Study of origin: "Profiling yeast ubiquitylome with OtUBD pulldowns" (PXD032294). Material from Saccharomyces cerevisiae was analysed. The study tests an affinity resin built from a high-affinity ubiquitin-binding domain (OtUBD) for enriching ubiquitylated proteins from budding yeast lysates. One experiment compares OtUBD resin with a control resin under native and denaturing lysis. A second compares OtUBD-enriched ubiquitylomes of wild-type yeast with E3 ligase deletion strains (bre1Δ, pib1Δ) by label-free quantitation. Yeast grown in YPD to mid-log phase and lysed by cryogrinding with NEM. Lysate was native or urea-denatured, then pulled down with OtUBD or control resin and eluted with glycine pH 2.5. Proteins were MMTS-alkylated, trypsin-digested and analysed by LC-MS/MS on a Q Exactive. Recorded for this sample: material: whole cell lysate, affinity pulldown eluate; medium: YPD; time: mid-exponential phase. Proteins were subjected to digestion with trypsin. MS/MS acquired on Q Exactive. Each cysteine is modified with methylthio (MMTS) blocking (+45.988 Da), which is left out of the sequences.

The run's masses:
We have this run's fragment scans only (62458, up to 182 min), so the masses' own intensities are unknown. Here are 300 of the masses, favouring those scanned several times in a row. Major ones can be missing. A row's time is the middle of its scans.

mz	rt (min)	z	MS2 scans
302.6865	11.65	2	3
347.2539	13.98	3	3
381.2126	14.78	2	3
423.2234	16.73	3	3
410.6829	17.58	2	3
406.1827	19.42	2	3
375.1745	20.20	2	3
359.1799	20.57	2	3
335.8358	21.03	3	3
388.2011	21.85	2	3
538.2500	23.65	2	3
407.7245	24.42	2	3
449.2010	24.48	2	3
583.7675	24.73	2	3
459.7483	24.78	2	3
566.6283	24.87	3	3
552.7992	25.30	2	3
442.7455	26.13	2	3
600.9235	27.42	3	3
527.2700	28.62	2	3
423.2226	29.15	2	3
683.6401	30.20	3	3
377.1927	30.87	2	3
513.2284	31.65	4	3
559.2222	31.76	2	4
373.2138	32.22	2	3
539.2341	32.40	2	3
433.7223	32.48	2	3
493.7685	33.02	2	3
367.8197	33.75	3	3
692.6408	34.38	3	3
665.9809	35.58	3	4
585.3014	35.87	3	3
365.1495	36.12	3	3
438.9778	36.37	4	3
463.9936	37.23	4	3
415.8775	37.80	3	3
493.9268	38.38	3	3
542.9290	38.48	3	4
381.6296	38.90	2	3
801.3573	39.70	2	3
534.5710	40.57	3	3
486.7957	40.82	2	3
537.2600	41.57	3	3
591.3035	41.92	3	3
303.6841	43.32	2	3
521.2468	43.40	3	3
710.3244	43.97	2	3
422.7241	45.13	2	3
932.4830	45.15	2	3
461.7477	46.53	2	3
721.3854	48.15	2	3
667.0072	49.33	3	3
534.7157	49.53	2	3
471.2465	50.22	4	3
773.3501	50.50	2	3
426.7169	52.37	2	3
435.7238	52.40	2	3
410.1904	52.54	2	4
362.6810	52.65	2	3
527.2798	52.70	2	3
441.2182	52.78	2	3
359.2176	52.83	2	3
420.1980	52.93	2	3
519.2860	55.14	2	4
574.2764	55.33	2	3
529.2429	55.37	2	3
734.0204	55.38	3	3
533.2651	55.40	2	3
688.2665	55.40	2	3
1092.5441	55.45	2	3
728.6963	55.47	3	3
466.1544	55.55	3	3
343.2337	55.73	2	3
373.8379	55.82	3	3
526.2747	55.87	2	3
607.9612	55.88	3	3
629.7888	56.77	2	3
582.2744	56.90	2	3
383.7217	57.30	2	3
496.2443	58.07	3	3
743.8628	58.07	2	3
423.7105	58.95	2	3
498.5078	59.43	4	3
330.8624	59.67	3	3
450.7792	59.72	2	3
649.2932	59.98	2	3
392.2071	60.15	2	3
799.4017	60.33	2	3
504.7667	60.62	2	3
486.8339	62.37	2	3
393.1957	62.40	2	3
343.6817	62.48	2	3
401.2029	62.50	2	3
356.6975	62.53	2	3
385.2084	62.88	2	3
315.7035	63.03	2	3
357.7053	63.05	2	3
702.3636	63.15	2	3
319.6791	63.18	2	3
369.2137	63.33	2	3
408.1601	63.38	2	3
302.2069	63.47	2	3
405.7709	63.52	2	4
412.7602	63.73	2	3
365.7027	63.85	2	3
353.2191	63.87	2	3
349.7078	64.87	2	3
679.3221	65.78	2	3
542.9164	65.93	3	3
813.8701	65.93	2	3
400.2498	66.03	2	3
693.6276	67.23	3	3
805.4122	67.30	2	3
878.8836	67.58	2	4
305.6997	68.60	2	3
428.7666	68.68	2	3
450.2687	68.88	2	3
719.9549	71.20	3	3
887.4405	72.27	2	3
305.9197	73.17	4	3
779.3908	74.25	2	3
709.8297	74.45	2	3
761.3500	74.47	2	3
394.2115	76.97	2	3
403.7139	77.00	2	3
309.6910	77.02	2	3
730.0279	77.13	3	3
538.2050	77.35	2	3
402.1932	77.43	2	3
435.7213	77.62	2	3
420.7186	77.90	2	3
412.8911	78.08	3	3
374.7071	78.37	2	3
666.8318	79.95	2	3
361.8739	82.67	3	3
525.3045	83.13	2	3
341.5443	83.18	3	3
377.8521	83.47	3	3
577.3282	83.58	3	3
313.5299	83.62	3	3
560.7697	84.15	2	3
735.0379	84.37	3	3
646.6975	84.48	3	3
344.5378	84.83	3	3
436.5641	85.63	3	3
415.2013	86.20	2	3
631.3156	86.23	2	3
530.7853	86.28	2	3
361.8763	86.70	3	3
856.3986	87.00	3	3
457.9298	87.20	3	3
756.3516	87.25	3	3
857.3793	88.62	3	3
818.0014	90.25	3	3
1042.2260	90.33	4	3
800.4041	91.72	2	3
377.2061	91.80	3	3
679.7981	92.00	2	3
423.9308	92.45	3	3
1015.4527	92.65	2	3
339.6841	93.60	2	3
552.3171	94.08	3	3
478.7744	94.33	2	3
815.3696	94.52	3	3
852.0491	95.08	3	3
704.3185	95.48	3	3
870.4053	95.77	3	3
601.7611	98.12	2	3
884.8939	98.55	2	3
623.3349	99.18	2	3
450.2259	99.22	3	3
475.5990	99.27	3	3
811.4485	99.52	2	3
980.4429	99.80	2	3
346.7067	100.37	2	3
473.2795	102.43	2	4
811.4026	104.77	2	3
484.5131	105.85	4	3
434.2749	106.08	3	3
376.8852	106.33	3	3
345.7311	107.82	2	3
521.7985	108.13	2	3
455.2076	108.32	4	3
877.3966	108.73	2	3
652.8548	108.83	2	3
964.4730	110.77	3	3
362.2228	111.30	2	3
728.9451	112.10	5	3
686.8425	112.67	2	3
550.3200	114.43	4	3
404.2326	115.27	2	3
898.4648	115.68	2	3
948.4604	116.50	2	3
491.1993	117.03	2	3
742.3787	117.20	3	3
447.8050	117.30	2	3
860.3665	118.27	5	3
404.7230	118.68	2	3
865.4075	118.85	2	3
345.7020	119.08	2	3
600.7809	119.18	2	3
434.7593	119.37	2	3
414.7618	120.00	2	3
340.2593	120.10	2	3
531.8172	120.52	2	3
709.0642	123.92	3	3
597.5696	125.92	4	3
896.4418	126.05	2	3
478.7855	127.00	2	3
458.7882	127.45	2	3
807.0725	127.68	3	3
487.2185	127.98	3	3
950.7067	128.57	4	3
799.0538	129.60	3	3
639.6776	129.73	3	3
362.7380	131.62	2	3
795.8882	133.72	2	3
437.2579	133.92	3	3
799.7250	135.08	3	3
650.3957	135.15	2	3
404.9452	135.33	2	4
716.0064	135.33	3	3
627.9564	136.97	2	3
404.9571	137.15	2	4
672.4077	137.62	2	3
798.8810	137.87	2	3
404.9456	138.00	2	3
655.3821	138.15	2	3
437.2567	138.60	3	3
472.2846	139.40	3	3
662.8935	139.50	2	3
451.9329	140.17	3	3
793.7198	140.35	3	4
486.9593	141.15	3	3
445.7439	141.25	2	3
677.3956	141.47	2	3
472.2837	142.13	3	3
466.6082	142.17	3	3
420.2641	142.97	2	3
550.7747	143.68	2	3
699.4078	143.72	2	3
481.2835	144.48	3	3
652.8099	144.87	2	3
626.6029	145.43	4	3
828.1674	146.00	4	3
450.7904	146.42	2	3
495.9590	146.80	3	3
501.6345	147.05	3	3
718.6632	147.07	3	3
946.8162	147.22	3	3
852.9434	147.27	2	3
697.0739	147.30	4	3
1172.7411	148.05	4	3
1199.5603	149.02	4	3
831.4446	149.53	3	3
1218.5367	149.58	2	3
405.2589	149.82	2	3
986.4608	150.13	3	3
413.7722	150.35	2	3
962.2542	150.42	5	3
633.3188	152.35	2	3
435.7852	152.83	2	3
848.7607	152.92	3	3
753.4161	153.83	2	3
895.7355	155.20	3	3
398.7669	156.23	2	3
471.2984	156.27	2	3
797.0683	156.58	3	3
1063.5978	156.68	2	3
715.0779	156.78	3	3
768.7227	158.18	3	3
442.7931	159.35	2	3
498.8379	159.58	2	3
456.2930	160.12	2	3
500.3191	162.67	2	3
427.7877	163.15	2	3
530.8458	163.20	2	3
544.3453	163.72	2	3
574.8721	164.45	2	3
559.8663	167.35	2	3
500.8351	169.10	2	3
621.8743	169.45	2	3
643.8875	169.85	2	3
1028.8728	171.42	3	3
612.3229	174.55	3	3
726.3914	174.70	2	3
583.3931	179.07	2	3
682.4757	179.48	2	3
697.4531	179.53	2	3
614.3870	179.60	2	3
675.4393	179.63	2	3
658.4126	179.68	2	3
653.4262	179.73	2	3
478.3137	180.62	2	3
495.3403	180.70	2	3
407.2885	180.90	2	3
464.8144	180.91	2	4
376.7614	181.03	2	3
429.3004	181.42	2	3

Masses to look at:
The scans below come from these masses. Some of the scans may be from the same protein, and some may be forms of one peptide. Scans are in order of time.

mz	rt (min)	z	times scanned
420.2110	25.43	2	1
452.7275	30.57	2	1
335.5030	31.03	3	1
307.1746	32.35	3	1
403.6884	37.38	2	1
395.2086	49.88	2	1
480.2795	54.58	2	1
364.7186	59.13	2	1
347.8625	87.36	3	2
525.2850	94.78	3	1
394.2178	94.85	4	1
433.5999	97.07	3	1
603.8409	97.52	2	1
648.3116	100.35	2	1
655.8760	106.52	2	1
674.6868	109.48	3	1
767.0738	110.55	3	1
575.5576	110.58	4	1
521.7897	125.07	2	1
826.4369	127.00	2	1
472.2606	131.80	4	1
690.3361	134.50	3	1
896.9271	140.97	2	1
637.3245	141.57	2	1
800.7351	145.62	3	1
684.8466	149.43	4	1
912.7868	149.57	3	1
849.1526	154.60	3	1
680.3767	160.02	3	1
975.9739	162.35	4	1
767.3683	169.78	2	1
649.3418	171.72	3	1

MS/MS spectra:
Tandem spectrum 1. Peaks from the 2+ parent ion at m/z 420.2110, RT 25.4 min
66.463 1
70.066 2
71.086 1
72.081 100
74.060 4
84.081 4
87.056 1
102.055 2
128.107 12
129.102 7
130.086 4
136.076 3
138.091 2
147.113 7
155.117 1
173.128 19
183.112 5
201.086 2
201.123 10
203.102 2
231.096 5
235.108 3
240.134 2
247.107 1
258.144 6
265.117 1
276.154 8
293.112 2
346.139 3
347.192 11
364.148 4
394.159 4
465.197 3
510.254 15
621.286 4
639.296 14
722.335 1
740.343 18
Possible peptides:
1. VTEYAEK (99%)
Interpreted peaks:
| m/z | ion |
|---|---|
| 72.081 | imm V |
| 74.060 | imm T |
| 84.081 | imm K-NH3 |
| 102.055 | imm E |
| 129.102 | y1-H2O |
| 130.086 | y1-NH3 |
| 136.076 | imm Y |
| 147.113 | y1 |
| 173.128 | a2 |
| 183.112 | b2-H2O |
| 201.086 | internal AE |
| 201.123 | b2 |
| 203.102 | internal TE-CO |
| 231.096 | internal TE |
| 235.108 | internal YA |
| 258.144 | y2-H2O |
| 265.117 | internal EY-CO |
| 276.154 | y2 |
| 293.112 | internal EY |
| 346.139 | internal EYA-H2O |
| 347.192 | y3 |
| 364.148 | internal EYA |
| 394.159 | internal TEY |
| 465.197 | internal TEYA |
| 510.254 | y4 |
| 621.286 | y5-H2O |
| 639.296 | y5 |
| 722.335 | y6-H2O |
| 740.343 | y6 |

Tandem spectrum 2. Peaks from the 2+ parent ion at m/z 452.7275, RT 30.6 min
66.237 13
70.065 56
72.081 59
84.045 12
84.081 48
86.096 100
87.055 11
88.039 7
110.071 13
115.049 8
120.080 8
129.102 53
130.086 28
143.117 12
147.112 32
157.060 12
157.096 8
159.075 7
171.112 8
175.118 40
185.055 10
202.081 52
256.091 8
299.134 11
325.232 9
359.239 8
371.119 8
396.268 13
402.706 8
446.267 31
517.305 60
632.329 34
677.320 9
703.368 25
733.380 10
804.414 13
Possible peptides:
1. SNADASALR (99%)
Interpreted peaks:
| m/z | ion |
|---|---|
| 86.096 | imm L/I |
| 87.055 | imm N |
| 88.039 | imm D |
| 159.075 | internal AS |
| 175.118 | y1 |
| 185.055 | b2-NH3 |
| 202.081 | b2 |
| 256.091 | b3-NH3 |
| 359.239 | y3 |
| 371.119 | b4-NH3 |
| 446.267 | y4 |
| 517.305 | y5 |
| 632.329 | y6 |
| 703.368 | y7 |

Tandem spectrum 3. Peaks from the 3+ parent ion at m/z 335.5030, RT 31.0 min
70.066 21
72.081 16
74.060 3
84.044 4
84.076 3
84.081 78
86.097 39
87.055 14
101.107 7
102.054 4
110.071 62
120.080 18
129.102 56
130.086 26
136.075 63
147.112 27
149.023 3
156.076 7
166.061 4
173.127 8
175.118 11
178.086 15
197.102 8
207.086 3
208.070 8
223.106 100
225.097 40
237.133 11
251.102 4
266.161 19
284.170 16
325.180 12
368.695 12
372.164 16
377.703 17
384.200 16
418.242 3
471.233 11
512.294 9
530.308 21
Possible peptides:
1. SYSHFVHK (98%)
Interpreted peaks:
| m/z | ion |
|---|---|
| 72.081 | imm V |
| 74.060 | y1++ |
| 84.081 | imm K-NH3 |
| 101.107 | imm K |
| 110.071 | imm H |
| 120.080 | imm F |
| 129.102 | y1-H2O |
| 130.086 | y1-NH3 |
| 136.075 | imm Y |
| 147.112 | y1 |
| 197.102 | internal SH-CO |
| 207.086 | internal SH-H2O |
| 223.106 | a2 |
| 225.097 | internal SH |
| 237.133 | internal VH |
| 251.102 | b2 |
| 266.161 | y2-H2O |
| 284.170 | y2 |
| 368.695 | y6-H2O++ |
| 372.164 | internal SHF |
| 377.703 | y6++ |
| 384.200 | internal HFV |
| 471.233 | internal SHFV |
| 512.294 | y4-H2O |
| 530.308 | y4 |

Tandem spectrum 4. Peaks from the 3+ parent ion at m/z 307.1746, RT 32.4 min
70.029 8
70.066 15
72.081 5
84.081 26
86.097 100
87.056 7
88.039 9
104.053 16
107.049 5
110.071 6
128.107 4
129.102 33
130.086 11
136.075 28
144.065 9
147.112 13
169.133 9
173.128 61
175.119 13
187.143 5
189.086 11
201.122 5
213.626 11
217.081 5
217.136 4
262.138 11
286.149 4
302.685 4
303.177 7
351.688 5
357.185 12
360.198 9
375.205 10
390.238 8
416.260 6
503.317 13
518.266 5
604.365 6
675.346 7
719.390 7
Possible peptides:
1. SIDTLKDK (99%)
Interpreted peaks:
| m/z | ion |
|---|---|
| 84.081 | imm K-NH3 |
| 86.097 | imm L/I |
| 88.039 | imm D |
| 129.102 | y1-H2O |
| 130.086 | y1-NH3 |
| 147.112 | y1 |
| 173.128 | a2 |
| 189.086 | internal DT-CO |
| 201.122 | b2 |
| 217.081 | internal DT |
| 262.138 | y2 |
| 302.685 | y5++ |
| 351.688 | y6-NH3++ |
| 360.198 | y6++ |
| 503.317 | y4 |
| 604.365 | y5 |
| 719.390 | y6 |

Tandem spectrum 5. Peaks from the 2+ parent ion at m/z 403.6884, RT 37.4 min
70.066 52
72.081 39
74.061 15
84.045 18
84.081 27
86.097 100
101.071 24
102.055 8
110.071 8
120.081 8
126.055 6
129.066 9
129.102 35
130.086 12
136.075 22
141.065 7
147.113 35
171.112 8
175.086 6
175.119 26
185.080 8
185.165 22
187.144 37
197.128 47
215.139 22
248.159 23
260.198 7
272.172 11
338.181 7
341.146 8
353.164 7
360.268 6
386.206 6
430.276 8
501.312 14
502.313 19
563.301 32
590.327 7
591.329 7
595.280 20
Possible peptides: no reliable match

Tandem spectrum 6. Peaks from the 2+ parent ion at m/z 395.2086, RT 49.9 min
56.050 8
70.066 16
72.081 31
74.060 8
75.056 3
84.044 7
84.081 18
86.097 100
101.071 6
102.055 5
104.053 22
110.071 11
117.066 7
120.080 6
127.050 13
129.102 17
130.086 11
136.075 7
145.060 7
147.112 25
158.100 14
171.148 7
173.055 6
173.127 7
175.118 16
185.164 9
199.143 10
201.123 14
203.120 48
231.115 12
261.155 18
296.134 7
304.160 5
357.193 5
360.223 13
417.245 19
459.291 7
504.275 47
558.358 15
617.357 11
Possible peptides:
1. GDLSLER (98%)
Interpreted peaks:
| m/z | ion |
|---|---|
| 84.044 | imm E-H2O |
| 86.097 | imm L/I |
| 102.055 | imm E |
| 145.060 | a2 |
| 173.055 | b2 |
| 175.118 | y1 |
| 304.160 | y2 |
| 417.245 | y3 |
| 504.275 | y4 |
| 617.357 | y5 |

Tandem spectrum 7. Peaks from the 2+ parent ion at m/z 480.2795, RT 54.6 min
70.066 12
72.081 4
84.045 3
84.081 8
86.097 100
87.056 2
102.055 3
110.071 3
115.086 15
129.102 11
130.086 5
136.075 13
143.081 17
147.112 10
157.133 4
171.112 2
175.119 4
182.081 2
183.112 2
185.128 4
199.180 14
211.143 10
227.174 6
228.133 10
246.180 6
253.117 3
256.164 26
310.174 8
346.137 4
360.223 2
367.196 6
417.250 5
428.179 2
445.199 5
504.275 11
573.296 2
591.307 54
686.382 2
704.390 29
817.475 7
Possible peptides:
1. AALLSSGNVK (99%)
Interpreted peaks:
| m/z | ion |
|---|---|
| 72.081 | imm V |
| 84.081 | imm K-NH3 |
| 86.097 | imm L/I |
| 87.056 | imm N |
| 115.086 | a2 |
| 129.102 | y1-H2O |
| 130.086 | y1-NH3 |
| 143.081 | b2 |
| 147.112 | y1 |
| 157.133 | internal AL-CO |
| 185.128 | internal AL |
| 199.180 | internal LL-CO |
| 227.174 | internal LL |
| 246.180 | y2 |
| 256.164 | b3 |
| 346.137 | internal SSGN |
| 360.223 | y3 |
| 504.275 | y5 |
| 573.296 | y6-H2O |
| 591.307 | y6 |
| 686.382 | y7-H2O |
| 704.390 | y7 |
| 817.475 | y8 |

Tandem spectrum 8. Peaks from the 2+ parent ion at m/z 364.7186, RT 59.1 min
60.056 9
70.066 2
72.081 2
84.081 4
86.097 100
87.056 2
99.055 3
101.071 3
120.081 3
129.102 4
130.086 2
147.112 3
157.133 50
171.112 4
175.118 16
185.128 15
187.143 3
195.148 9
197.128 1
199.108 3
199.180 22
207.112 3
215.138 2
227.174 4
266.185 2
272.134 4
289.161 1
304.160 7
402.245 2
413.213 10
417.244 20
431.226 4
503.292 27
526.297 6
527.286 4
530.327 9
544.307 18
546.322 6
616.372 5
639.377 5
Possible peptides: no peptide assigned

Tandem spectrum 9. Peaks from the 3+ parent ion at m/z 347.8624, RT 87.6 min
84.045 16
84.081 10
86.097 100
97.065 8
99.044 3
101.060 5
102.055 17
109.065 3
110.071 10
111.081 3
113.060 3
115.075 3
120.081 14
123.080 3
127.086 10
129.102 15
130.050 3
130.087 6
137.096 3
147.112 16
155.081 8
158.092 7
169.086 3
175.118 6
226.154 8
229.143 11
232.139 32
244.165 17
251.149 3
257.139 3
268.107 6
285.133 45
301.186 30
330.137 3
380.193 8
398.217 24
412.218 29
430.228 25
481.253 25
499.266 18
Possible peptides:
1. FHLTIEGPK (99%)
Interpreted peaks:
| m/z | ion |
|---|---|
| 84.045 | imm E-H2O |
| 84.081 | imm K-NH3 |
| 86.097 | imm L/I |
| 102.055 | imm E |
| 110.071 | imm H |
| 120.081 | imm F |
| 127.086 | internal GP-CO |
| 129.102 | y1-H2O |
| 130.087 | y1-NH3 |
| 147.112 | y1 |
| 155.081 | internal GP |
| 226.154 | y2-H2O |
| 244.165 | y2 |
| 251.149 | internal HL |
| 257.139 | a2 |
| 285.133 | b2 |
| 301.186 | y3 |
| 398.217 | b3 |
| 412.218 | y4-H2O |
| 430.228 | y4 |
| 481.253 | b4-H2O |
| 499.266 | b4 |

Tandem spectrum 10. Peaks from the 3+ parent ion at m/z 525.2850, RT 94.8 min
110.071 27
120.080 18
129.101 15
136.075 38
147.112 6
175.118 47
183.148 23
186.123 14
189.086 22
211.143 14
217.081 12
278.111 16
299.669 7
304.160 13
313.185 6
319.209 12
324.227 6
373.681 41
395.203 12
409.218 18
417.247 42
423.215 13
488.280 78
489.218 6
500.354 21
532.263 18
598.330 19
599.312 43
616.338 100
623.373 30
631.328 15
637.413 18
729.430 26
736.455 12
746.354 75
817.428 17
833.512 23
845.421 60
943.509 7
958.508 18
Possible peptides:
1. SGLHHVDVLQAIER (99%)
Interpreted peaks:
| m/z | ion |
|---|---|
| 110.071 | imm H |
| 175.118 | y1 |
| 299.669 | y5-H2O++ |
| 304.160 | y2 |
| 313.185 | internal LQA |
| 373.681 | b7++ |
| 395.203 | b4 |
| 417.247 | y3 |
| 423.215 | b8++ |
| 488.280 | y4 |
| 489.218 | internal HHVD |
| 532.263 | b5 |
| 598.330 | y5-H2O |
| 599.312 | y5-NH3 |
| 616.338 | y5 |
| 631.328 | b6 |
| 729.430 | y6 |
| 746.354 | b7 |
| 817.428 | a8 |
| 845.421 | b8 |
| 943.509 | y8 |
| 958.508 | b9 |

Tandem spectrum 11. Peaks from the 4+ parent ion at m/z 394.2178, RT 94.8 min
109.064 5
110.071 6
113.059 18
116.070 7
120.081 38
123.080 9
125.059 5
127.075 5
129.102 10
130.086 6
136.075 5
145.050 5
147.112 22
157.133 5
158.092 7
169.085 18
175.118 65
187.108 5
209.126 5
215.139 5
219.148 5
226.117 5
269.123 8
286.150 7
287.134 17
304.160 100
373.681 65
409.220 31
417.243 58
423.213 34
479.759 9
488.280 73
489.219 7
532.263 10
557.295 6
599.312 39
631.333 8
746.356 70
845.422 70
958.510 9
The same neutral mass as scan 10, at another charge and at about the same time. Recurring here: that scan's b7++, b8, b8++, b9, y1, y2, y3 and y4.
Possible peptides:
1. SGLHHVDVLQAIER (99%)
Interpreted peaks:
| m/z | ion |
|---|---|
| 110.071 | imm H |
| 158.092 | y1-NH3 |
| 175.118 | y1 |
| 209.126 | y3++ |
| 286.150 | y2-H2O |
| 287.134 | y2-NH3 |
| 304.160 | y2 |
| 373.681 | b7++ |
| 417.243 | y3 |
| 423.213 | b8++ |
| 479.759 | b9++ |
| 488.280 | y4 |
| 489.219 | internal HHVD |
| 532.263 | b5 |
| 599.312 | y5-NH3 |
| 631.333 | b6 |
| 746.356 | b7 |
| 845.422 | b8 |
| 958.510 | b9 |

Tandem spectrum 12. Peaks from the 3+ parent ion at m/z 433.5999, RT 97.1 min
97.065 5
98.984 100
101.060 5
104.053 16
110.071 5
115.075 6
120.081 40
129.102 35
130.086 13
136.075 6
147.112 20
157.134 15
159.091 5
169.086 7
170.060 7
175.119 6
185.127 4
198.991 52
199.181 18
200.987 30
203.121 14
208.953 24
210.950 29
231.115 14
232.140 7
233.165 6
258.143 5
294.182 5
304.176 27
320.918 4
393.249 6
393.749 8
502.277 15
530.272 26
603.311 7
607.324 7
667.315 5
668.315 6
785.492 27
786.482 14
Possible peptides:
1. SPKLSAPPKVFK (70%)
Interpreted peaks:
| m/z | ion |
|---|---|
| 120.081 | imm F |
| 129.102 | y1-H2O |
| 130.086 | y1-NH3 |
| 147.112 | y1 |
| 294.182 | y2 |
| 393.249 | y3 |
| 393.749 | y7++ |
| 786.482 | y7 |

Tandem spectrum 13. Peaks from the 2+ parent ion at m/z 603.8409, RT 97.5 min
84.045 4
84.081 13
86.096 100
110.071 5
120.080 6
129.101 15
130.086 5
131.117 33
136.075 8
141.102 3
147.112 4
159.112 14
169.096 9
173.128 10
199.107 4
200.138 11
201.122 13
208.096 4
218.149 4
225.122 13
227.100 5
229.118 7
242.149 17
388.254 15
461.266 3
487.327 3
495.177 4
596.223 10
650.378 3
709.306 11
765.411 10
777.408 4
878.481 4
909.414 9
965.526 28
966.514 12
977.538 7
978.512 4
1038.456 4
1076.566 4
Possible peptides:
1. LQSLDYVGIAK (99%)
Interpreted peaks:
| m/z | ion |
|---|---|
| 84.045 | imm Q-NH3 |
| 84.081 | imm K-NH3 |
| 86.096 | imm L/I |
| 129.101 | y1-H2O |
| 130.086 | y1-NH3 |
| 136.075 | imm Y |
| 147.112 | y1 |
| 200.138 | y2-H2O |
| 201.122 | y2-NH3 |
| 218.149 | y2 |
| 225.122 | b2-NH3 |
| 229.118 | internal LD |
| 242.149 | b2 |
| 388.254 | y4 |
| 487.327 | y5 |
| 650.378 | y6 |
| 765.411 | y7 |
| 965.526 | y9 |
| 1076.566 | y10-NH3 |

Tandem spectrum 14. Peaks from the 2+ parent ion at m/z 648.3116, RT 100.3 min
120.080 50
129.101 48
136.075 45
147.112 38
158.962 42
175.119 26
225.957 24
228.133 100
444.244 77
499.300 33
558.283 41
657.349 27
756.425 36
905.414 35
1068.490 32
Possible peptides:
1. LNYCVVNPAEK (99%)
Interpreted peaks:
| m/z | ion |
|---|---|
| 129.101 | y1-H2O |
| 136.075 | imm Y |
| 147.112 | y1 |
| 228.133 | b2 |
| 444.244 | y4 |
| 558.283 | y5 |
| 657.349 | y6 |
| 756.425 | y7 |
| 905.414 | y8 |
| 1068.490 | y9 |

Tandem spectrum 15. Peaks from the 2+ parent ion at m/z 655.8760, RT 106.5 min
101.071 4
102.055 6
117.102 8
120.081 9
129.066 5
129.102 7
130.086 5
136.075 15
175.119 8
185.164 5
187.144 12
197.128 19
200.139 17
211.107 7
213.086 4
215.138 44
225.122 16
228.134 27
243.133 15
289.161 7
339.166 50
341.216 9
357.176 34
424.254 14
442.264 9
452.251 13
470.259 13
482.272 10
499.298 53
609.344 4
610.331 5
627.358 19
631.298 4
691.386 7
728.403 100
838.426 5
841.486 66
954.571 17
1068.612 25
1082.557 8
Possible peptides:
1. EINLLTQPINR (99%)
Interpreted peaks:
| m/z | ion |
|---|---|
| 101.071 | imm Q |
| 102.055 | a1 |
| 175.119 | y1 |
| 200.139 | internal IN-CO |
| 215.138 | a2 |
| 225.122 | b2-H2O |
| 228.134 | internal IN |
| 243.133 | b2 |
| 289.161 | y2 |
| 339.166 | b3-H2O |
| 341.216 | internal INL |
| 357.176 | b3 |
| 442.264 | a4 |
| 452.251 | b4-H2O |
| 470.259 | b4 |
| 482.272 | y4-NH3 |
| 499.298 | y4 |
| 610.331 | y5-NH3 |
| 627.358 | y5 |
| 728.403 | y6 |
| 841.486 | y7 |
| 954.571 | y8 |
| 1068.612 | y9 |

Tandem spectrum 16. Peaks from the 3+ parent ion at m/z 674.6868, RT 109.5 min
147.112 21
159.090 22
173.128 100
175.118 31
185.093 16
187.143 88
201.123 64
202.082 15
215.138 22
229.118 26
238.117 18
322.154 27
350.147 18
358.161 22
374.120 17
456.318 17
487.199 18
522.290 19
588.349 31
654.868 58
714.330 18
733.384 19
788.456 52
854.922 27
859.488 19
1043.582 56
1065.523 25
Possible peptides:
1. LDEEVQPPAPSALSQATLR (99%)
Interpreted peaks:
| m/z | ion |
|---|---|
| 175.118 | y1 |
| 185.093 | internal PS |
| 187.143 | internal TL-CO |
| 201.123 | a2 |
| 215.138 | internal TL |
| 229.118 | b2 |
| 358.161 | b3 |
| 374.120 | internal DEE |
| 487.199 | b4 |
| 522.290 | y10++ |
| 588.349 | y5 |
| 654.868 | y13++ |
| 714.330 | b6 |
| 788.456 | y7 |
| 859.488 | y8 |
| 1043.582 | y10 |

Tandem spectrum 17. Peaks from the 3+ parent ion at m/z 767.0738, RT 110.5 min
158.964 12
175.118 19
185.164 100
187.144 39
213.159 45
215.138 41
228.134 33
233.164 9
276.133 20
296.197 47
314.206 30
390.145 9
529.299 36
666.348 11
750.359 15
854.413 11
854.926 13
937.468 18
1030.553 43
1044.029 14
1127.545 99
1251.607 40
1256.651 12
Possible peptides:
1. VLTLFQVDQKPSNYHGPIDK (90%)
Interpreted peaks:
| m/z | ion |
|---|---|
| 185.164 | a2 |
| 187.144 | internal LT-CO |
| 213.159 | b2 |
| 215.138 | internal LT |
| 228.134 | internal QV |
| 276.133 | internal FQ |
| 296.197 | b3-H2O |
| 314.206 | b3 |
| 529.299 | y5 |
| 1044.029 | y18++ |
| 1127.545 | y10 |

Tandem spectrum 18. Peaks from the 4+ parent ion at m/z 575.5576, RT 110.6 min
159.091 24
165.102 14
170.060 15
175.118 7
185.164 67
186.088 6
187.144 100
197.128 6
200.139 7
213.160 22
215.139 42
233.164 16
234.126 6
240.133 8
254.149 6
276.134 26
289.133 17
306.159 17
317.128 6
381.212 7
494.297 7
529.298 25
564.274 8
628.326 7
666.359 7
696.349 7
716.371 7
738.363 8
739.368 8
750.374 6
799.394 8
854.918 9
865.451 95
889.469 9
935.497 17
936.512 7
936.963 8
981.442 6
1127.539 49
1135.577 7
The same neutral mass as scan 17, at another charge and at about the same time. Recurring here: scan 17's b2, y5 and y10.
Possible peptides:
1. VLTLFQVDQKPSNYHGPIDK (90%)
Interpreted peaks:
| m/z | ion |
|---|---|
| 185.164 | a2 |
| 213.160 | b2 |
| 529.298 | y5 |
| 564.274 | y10++ |
| 628.326 | y11++ |
| 666.359 | y6 |
| 696.349 | y18+++ |
| 799.394 | y14++ |
| 854.918 | y15-NH3++ |
| 936.963 | y16++ |
| 1127.539 | y10 |

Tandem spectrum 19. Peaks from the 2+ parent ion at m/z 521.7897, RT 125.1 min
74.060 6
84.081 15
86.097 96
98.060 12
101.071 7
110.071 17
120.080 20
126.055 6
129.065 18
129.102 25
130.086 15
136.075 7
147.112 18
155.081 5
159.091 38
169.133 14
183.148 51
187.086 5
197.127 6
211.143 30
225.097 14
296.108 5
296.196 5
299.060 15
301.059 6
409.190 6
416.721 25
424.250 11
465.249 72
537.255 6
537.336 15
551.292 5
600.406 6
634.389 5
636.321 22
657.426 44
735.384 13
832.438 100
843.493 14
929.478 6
Possible peptides:
1. IPPVVQLCK (90%)
Interpreted peaks:
| m/z | ion |
|---|---|
| 84.081 | imm K-NH3 |
| 86.097 | imm L/I |
| 101.071 | imm Q |
| 129.102 | y1-H2O |
| 130.086 | y1-NH3 |
| 147.112 | y1 |
| 169.133 | internal PV-CO |
| 183.148 | a2 |
| 197.127 | internal PV |
| 211.143 | b2 |
| 296.108 | y2 |
| 296.196 | internal PVV |
| 409.190 | y3 |
| 416.721 | y7++ |
| 424.250 | internal PVVQ |
| 465.249 | y8++ |
| 537.255 | y4 |
| 537.336 | internal PVVQL |
| 634.389 | b6 |
| 636.321 | y5 |
| 735.384 | y6 |
| 832.438 | y7 |

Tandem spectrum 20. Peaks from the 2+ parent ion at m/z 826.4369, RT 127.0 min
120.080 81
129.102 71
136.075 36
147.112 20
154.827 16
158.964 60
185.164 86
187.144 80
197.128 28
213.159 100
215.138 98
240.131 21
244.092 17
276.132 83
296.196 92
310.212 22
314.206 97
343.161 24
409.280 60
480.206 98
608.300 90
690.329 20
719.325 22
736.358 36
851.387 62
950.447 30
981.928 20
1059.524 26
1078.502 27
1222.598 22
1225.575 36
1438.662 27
Relative to scan 17, the neutral mass is about 647.34 Da lighter. Shared peaks include scan 17's b2 and b3. Moved by the same mass: that scan's y10 to 480.206 (y4 here).
Possible peptides:
1. VLTLFQVDQKPSNY (99%)
Interpreted peaks:
| m/z | ion |
|---|---|
| 120.080 | imm F |
| 136.075 | imm Y |
| 185.164 | a2 |
| 187.144 | internal LT-CO |
| 197.128 | internal LT-H2O |
| 213.159 | b2 |
| 215.138 | internal LT |
| 244.092 | internal DQ |
| 276.132 | internal FQ |
| 296.196 | b3-H2O |
| 314.206 | b3 |
| 343.161 | internal QVD |
| 409.280 | b4-H2O |
| 480.206 | y4 |
| 608.300 | y5 |
| 719.325 | y6-NH3 |
| 736.358 | y6 |
| 851.387 | y7 |
| 950.447 | y8 |
| 1078.502 | y9 |
| 1225.575 | y10 |

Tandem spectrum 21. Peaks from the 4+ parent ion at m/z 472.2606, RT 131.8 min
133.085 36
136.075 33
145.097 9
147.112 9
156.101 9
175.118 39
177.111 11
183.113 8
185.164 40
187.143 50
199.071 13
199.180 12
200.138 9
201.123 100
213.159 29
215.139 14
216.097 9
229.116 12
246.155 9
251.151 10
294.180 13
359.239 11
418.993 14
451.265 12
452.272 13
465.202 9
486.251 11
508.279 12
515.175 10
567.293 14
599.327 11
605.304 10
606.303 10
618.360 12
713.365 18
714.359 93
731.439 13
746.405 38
Possible peptides: no confident match

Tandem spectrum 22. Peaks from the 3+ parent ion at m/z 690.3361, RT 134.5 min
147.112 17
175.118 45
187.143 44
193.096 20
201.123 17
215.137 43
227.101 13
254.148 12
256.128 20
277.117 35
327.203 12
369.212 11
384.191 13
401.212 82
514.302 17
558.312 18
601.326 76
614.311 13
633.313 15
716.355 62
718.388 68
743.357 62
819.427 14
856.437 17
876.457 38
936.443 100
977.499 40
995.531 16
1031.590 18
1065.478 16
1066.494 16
Possible peptides:
1. SPAISSAELFEGYDSLPER picked at isotope +1 (99%)
Interpreted peaks:
| m/z | ion |
|---|---|
| 175.118 | y1 |
| 201.123 | internal IS |
| 227.101 | internal PE |
| 256.128 | b3 |
| 277.117 | internal FE |
| 369.212 | b4 |
| 384.191 | y3-NH3 |
| 401.212 | y3 |
| 514.302 | y4 |
| 601.326 | y5 |
| 614.311 | b7 |
| 716.355 | y6 |
| 743.357 | b8 |
| 856.437 | b9 |
| 936.443 | y8 |
| 1065.478 | y9 |

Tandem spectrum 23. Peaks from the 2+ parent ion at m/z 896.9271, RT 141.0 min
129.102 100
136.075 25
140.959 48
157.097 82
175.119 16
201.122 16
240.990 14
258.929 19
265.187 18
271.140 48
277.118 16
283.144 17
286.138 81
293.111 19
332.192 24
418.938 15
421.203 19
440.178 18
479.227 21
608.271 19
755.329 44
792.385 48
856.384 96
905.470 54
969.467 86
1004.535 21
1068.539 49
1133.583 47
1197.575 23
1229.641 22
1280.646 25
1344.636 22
Possible peptides:
1. GVEYFEVITFEM[Oxidation]GQK (99%)
Interpreted peaks:
| m/z | ion |
|---|---|
| 129.102 | a2 |
| 136.075 | imm Y |
| 157.097 | b2 |
| 277.118 | internal FE |
| 286.138 | b3 |
| 293.111 | internal EY |
| 332.192 | y3 |
| 440.178 | internal EYF |
| 479.227 | y4 |
| 608.271 | y5 |
| 792.385 | y7-CH4SO |
| 856.384 | y7 |
| 905.470 | y8-CH4SO |
| 969.467 | y8 |
| 1004.535 | y9-CH4SO |
| 1068.539 | y9 |
| 1133.583 | y10-CH4SO |
| 1197.575 | y10 |
| 1280.646 | y11-CH4SO |
| 1344.636 | y11 |

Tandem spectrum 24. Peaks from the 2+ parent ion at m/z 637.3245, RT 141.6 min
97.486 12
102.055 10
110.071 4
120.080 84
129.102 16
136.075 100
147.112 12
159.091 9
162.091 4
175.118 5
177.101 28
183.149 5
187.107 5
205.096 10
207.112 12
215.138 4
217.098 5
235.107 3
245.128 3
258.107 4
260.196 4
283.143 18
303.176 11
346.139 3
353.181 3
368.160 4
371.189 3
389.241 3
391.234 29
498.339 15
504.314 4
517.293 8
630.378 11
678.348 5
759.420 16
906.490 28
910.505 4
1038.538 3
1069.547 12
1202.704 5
Possible peptides:
1. GFYFELQELK (99%)
Interpreted peaks:
| m/z | ion |
|---|---|
| 102.055 | imm E |
| 120.080 | imm F |
| 129.102 | y1-H2O |
| 136.075 | imm Y |
| 147.112 | y1 |
| 177.101 | a2 |
| 205.096 | b2 |
| 258.107 | internal QE |
| 260.196 | y2 |
| 353.181 | internal ELQ-H2O |
| 368.160 | b3 |
| 371.189 | internal ELQ |
| 389.241 | y3 |
| 517.293 | y4 |
| 630.378 | y5 |
| 759.420 | y6 |
| 906.490 | y7 |
| 1069.547 | y8 |

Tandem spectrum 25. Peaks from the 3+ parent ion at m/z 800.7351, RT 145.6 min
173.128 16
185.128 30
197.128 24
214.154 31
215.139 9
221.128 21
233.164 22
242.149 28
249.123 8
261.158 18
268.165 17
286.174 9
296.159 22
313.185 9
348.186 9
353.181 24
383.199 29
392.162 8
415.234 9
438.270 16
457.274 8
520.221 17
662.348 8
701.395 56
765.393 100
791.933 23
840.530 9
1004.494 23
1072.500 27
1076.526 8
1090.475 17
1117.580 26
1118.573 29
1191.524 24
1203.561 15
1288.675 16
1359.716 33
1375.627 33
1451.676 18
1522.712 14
Possible peptides:
1. AITFLNEGREEDFIPFM[Oxidation]QVK (90%)
Interpreted peaks:
| m/z | ion |
|---|---|
| 185.128 | b2 |
| 268.165 | b3-H2O |
| 286.174 | b3 |
| 383.199 | y6++ |
| 392.162 | internal PFM[Oxidation] |
| 415.234 | b4-H2O |
| 457.274 | y4-CH4SO |
| 520.221 | internal PFM[Oxidation]Q |
| 701.395 | y6-CH4SO |
| 765.393 | y6 |
| 1522.712 | b13 |

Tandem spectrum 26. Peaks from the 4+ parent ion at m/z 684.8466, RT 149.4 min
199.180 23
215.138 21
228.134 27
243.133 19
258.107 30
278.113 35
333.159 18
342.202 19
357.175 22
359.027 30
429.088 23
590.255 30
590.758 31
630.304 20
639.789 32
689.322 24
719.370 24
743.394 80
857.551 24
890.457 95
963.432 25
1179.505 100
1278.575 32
Possible peptides:
1. DTGKVELFVQEIVVSEEDSEKNNK (90%)
Interpreted peaks:
| m/z | ion |
|---|---|
| 215.138 | internal EL-CO |
| 228.134 | internal VQ |
| 243.133 | internal EL |
| 258.107 | internal QE |
| 342.202 | internal VEL |
| 357.175 | internal VQE |
| 590.255 | y10++ |
| 590.758 | y10++ M+1 |
| 630.304 | b6 |
| 639.789 | y11++ |
| 689.322 | y12++ |
| 719.370 | y6 |
| 743.394 | b7 |
| 890.457 | b8 |
| 963.432 | y8 |
| 1179.505 | y10 |
| 1278.575 | y11 |

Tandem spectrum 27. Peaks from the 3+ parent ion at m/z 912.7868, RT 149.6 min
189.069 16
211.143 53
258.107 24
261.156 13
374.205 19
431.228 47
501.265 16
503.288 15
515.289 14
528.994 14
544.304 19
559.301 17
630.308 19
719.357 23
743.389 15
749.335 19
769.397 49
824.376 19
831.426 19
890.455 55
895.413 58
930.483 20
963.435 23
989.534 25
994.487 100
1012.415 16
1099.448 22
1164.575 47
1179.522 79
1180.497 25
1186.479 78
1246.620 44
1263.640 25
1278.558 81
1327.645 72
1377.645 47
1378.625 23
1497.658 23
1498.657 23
Same neutral mass as scan 26, in a different charge state and at about the same time. Recurring here: that scan's b6, b7, b8, y6, y8, y10 and y11.
Possible peptides:
1. DTGKVELFVQEIVVSEEDSEKNNK (99%)
Interpreted peaks:
| m/z | ion |
|---|---|
| 261.156 | y2 |
| 501.265 | b5 |
| 503.288 | y4 |
| 559.301 | b10++ |
| 630.308 | b6 |
| 719.357 | y6 |
| 743.389 | b7 |
| 890.455 | b8 |
| 963.435 | y8 |
| 989.534 | b9 |
| 1179.522 | y10 |
| 1246.620 | b11 |
| 1278.558 | y11 |
| 1377.645 | y12 |

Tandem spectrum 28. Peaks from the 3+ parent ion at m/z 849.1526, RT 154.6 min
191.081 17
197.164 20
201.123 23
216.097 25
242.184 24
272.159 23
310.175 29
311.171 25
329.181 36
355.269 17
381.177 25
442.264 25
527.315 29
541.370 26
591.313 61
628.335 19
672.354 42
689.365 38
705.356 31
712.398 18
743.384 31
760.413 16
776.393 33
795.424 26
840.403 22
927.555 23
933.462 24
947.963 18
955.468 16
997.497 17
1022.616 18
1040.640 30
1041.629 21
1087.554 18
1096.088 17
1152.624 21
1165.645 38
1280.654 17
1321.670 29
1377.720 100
Possible peptides:
1. KLISVLADSLKPN[Deamidated]GSLIGLSDIYK (90%)
Interpreted peaks:
| m/z | ion |
|---|---|
| 242.184 | b2 |
| 310.175 | y2 |
| 355.269 | b3 |
| 541.370 | b5 |
| 689.365 | y13++ |
| 795.424 | y7 |
| 927.555 | b9 |
| 1022.616 | b10-H2O |
| 1040.640 | b10 |
| 1096.088 | y21++ |
| 1152.624 | y22++ |
| 1165.645 | y11 |
| 1280.654 | y12 |
| 1377.720 | y13 |

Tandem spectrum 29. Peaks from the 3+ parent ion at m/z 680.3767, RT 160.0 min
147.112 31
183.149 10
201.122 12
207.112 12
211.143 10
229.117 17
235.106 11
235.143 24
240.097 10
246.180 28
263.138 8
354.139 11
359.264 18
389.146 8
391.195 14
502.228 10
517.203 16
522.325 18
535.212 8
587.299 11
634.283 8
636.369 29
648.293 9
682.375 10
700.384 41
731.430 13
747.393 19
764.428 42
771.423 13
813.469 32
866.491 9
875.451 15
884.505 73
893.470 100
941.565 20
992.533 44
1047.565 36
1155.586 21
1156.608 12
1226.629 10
Possible peptides:
1. TKVEELLAYVEQNYLVK (98%)
Interpreted peaks:
| m/z | ion |
|---|---|
| 147.112 | y1 |
| 201.122 | internal VE-CO |
| 207.112 | internal AY-CO |
| 229.117 | internal VE |
| 235.106 | internal AY |
| 235.143 | internal YV-CO |
| 246.180 | y2 |
| 263.138 | internal YV |
| 359.264 | y3 |
| 391.195 | internal NYL |
| 522.325 | y4 |
| 535.212 | internal EQNY |
| 587.299 | b5 |
| 636.369 | y5 |
| 682.375 | b6-H2O |
| 700.384 | b6 |
| 747.393 | y6-NH3 |
| 764.428 | y6 |
| 813.469 | b7 |
| 866.491 | b8-H2O |
| 875.451 | y7-H2O |
| 884.505 | b8 |
| 893.470 | y7 |
| 992.533 | y8 |
| 1047.565 | b9 |
| 1155.586 | y9 |
| 1226.629 | y10 |

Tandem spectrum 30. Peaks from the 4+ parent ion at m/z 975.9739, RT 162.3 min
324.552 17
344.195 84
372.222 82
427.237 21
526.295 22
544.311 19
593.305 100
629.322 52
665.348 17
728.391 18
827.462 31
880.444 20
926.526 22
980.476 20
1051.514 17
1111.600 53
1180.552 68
Possible peptides:
1. FLSEAIM[Oxidation]NEYGHEDYFNNALLSTLNAVVVEQPQK picked at isotope +1 (35%)
2. FLSEAIM[Oxidation]NEYGHEDYFNN[Deamidated]ALLSTLNAVVVEQPQK (10%)
3. FLSEAIM[Oxidation]N[Deamidated]EYGHEDYFNNALLSTLNAVVVEQPQK (10%)
4. FLSEAIM[Oxidation]NEYGHEDYFN[Deamidated]NALLSTLNAVVVEQPQK (10%)
Interpreted peaks under the best match:
| m/z | ion |
|---|---|
| 372.222 | y3 |
| 629.322 | y5 |
| 728.391 | y6 |
| 827.462 | y7 |
| 926.526 | y8 |
| 1111.600 | y10 |

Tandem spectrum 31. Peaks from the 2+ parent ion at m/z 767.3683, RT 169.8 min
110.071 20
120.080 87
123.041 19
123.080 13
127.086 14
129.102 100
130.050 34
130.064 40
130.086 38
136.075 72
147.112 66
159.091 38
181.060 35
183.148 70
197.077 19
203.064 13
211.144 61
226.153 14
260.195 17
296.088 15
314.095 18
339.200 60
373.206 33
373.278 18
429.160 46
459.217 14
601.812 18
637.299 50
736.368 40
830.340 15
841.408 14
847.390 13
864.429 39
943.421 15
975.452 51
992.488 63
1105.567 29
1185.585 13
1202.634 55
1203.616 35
Possible peptides:
1. [Acetyl]-SSDPLQQVCDLIK (99%)
Interpreted peaks:
| m/z | ion |
|---|---|
| 129.102 | y1-H2O |
| 130.050 | b1 |
| 130.086 | y1-NH3 |
| 147.112 | y1 |
| 183.148 | internal PL-CO |
| 203.064 | internal SD |
| 211.144 | internal PL |
| 260.195 | y2 |
| 314.095 | b3-H2O |
| 339.200 | internal PLQ |
| 373.278 | y3 |
| 429.160 | b4 |
| 601.812 | y10++ |
| 637.299 | y5 |
| 736.368 | y6 |
| 864.429 | y7 |
| 975.452 | y8-NH3 |
| 992.488 | y8 |
| 1105.567 | y9 |
| 1185.585 | y10-NH3 |
| 1202.634 | y10 |

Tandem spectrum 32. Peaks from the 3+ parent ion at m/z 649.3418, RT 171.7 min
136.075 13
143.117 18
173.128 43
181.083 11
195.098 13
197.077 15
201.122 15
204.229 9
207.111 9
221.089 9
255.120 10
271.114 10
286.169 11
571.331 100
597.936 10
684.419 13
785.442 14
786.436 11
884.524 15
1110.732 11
Possible peptides:
1. SLEWDNLGFSLLPWIR (90%)
Interpreted peaks:
| m/z | ion |
|---|---|
| 173.128 | a2 |
| 201.122 | b2 |
| 286.169 | y4++ |
| 571.331 | y4 |
| 684.419 | y5 |
| 884.524 | y7 |

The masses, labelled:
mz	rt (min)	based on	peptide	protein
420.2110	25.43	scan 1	VTEYAEK	VMA1
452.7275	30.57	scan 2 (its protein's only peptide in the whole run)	SNADASALR	DAS1 (rests on one peptide)
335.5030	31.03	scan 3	SYSHFVHK	SKI8
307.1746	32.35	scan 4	SIDTLKDK	FUN12
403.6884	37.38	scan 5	not assigned	-
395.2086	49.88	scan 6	GDLSLER	SEC6
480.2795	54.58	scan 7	AALLSSGNVK	FUN12
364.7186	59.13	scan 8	not assigned	-
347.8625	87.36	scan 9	FHLTIEGPK	VMA1
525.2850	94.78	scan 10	SGLHHVDVLQAIER	SKI8
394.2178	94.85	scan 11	SGLHHVDVLQAIER	SKI8
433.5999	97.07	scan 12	SPKLSAPPKVFK (uncertain)	SKG3, if the peptide is right
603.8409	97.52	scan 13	LQSLDYVGIAK	SPB4
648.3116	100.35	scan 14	LNYCVVNPAEK	SPB4
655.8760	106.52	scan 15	EINLLTQPINR	MKT1
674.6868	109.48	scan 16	LDEEVQPPAPSALSQATLR	MKT1
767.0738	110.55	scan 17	VLTLFQVDQKPSNYHGPIDK	MKT1
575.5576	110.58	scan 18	VLTLFQVDQKPSNYHGPIDK	MKT1
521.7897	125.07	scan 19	IPPVVQLCK	STO1
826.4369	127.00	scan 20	VLTLFQVDQKPSNY	MKT1
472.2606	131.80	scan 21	not assigned	-
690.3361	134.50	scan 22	SPAISSAELFEGYDSLPER picked at isotope +1	SKG3
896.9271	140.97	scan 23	GVEYFEVITFEM[Oxidation]GQK	VMA1
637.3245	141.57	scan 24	GFYFELQELK	VMA1
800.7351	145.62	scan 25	AITFLNEGREEDFIPFM[Oxidation]QVK	SPB4
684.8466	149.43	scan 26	DTGKVELFVQEIVVSEEDSEKNNK	MKT1
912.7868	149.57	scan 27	DTGKVELFVQEIVVSEEDSEKNNK	MKT1
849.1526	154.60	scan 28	KLISVLADSLKPN[Deamidated]GSLIGLSDIYK	DRE2
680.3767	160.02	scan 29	TKVEELLAYVEQNYLVK	STO1
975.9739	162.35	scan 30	FLSEAIM[Oxidation]NEYGHEDYFNNALLSTLNAVVVEQPQK picked at isotope +1 (only a guess)	STO1, if the peptide is right
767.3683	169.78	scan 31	[Acetyl]-SSDPLQQVCDLIK	SEC6
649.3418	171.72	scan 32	SLEWDNLGFSLLPWIR	SPB4

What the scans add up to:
- Scans 1, 9, 23 and 24: 4 peptides of V-type proton ATPase catalytic subunit A (VMA1, P17255). These scans cover residues 381-395, 481-489, 522-528 and 701-710 of its 1071 residues.
- Scans 3, 10 and 11: 2 peptides of Antiviral protein SKI8 (SKI8, Q02793). These scans cover residues 55-76 of its 397 residues.
- Scans 4 and 7: 2 peptides of Eukaryotic translation initiation factor 5B (FUN12, P39730). These scans cover residues 253-262 and 971-978 of its 1002 residues.
- Scans 6 and 31: 2 peptides of Exocyst complex component SEC6 (SEC6, P32844). These scans cover residues 2-21 of its 805 residues.
- Scans 13, 14, 25 and 32: 4 peptides of ATP-dependent rRNA helicase SPB4 (SPB4, P25808). These scans cover residues 4-19, 238-248, 370-389 and 447-457 of its 606 residues.
- Scans 15, 16, 17, 18, 20, 26 and 27: 5 peptides of Post-transcriptional regulator MKT1 (MKT1, P40850). These scans cover residues 330-353, 467-477, 630-648 and 663-682 of its 830 residues.
- Scans 19 and 29: 2 peptides of Nuclear cap-binding protein complex subunit 1 (STO1, P34160). These scans cover residues 29-37 and 218-234 of its 861 residues. Scan 30 may belong here too.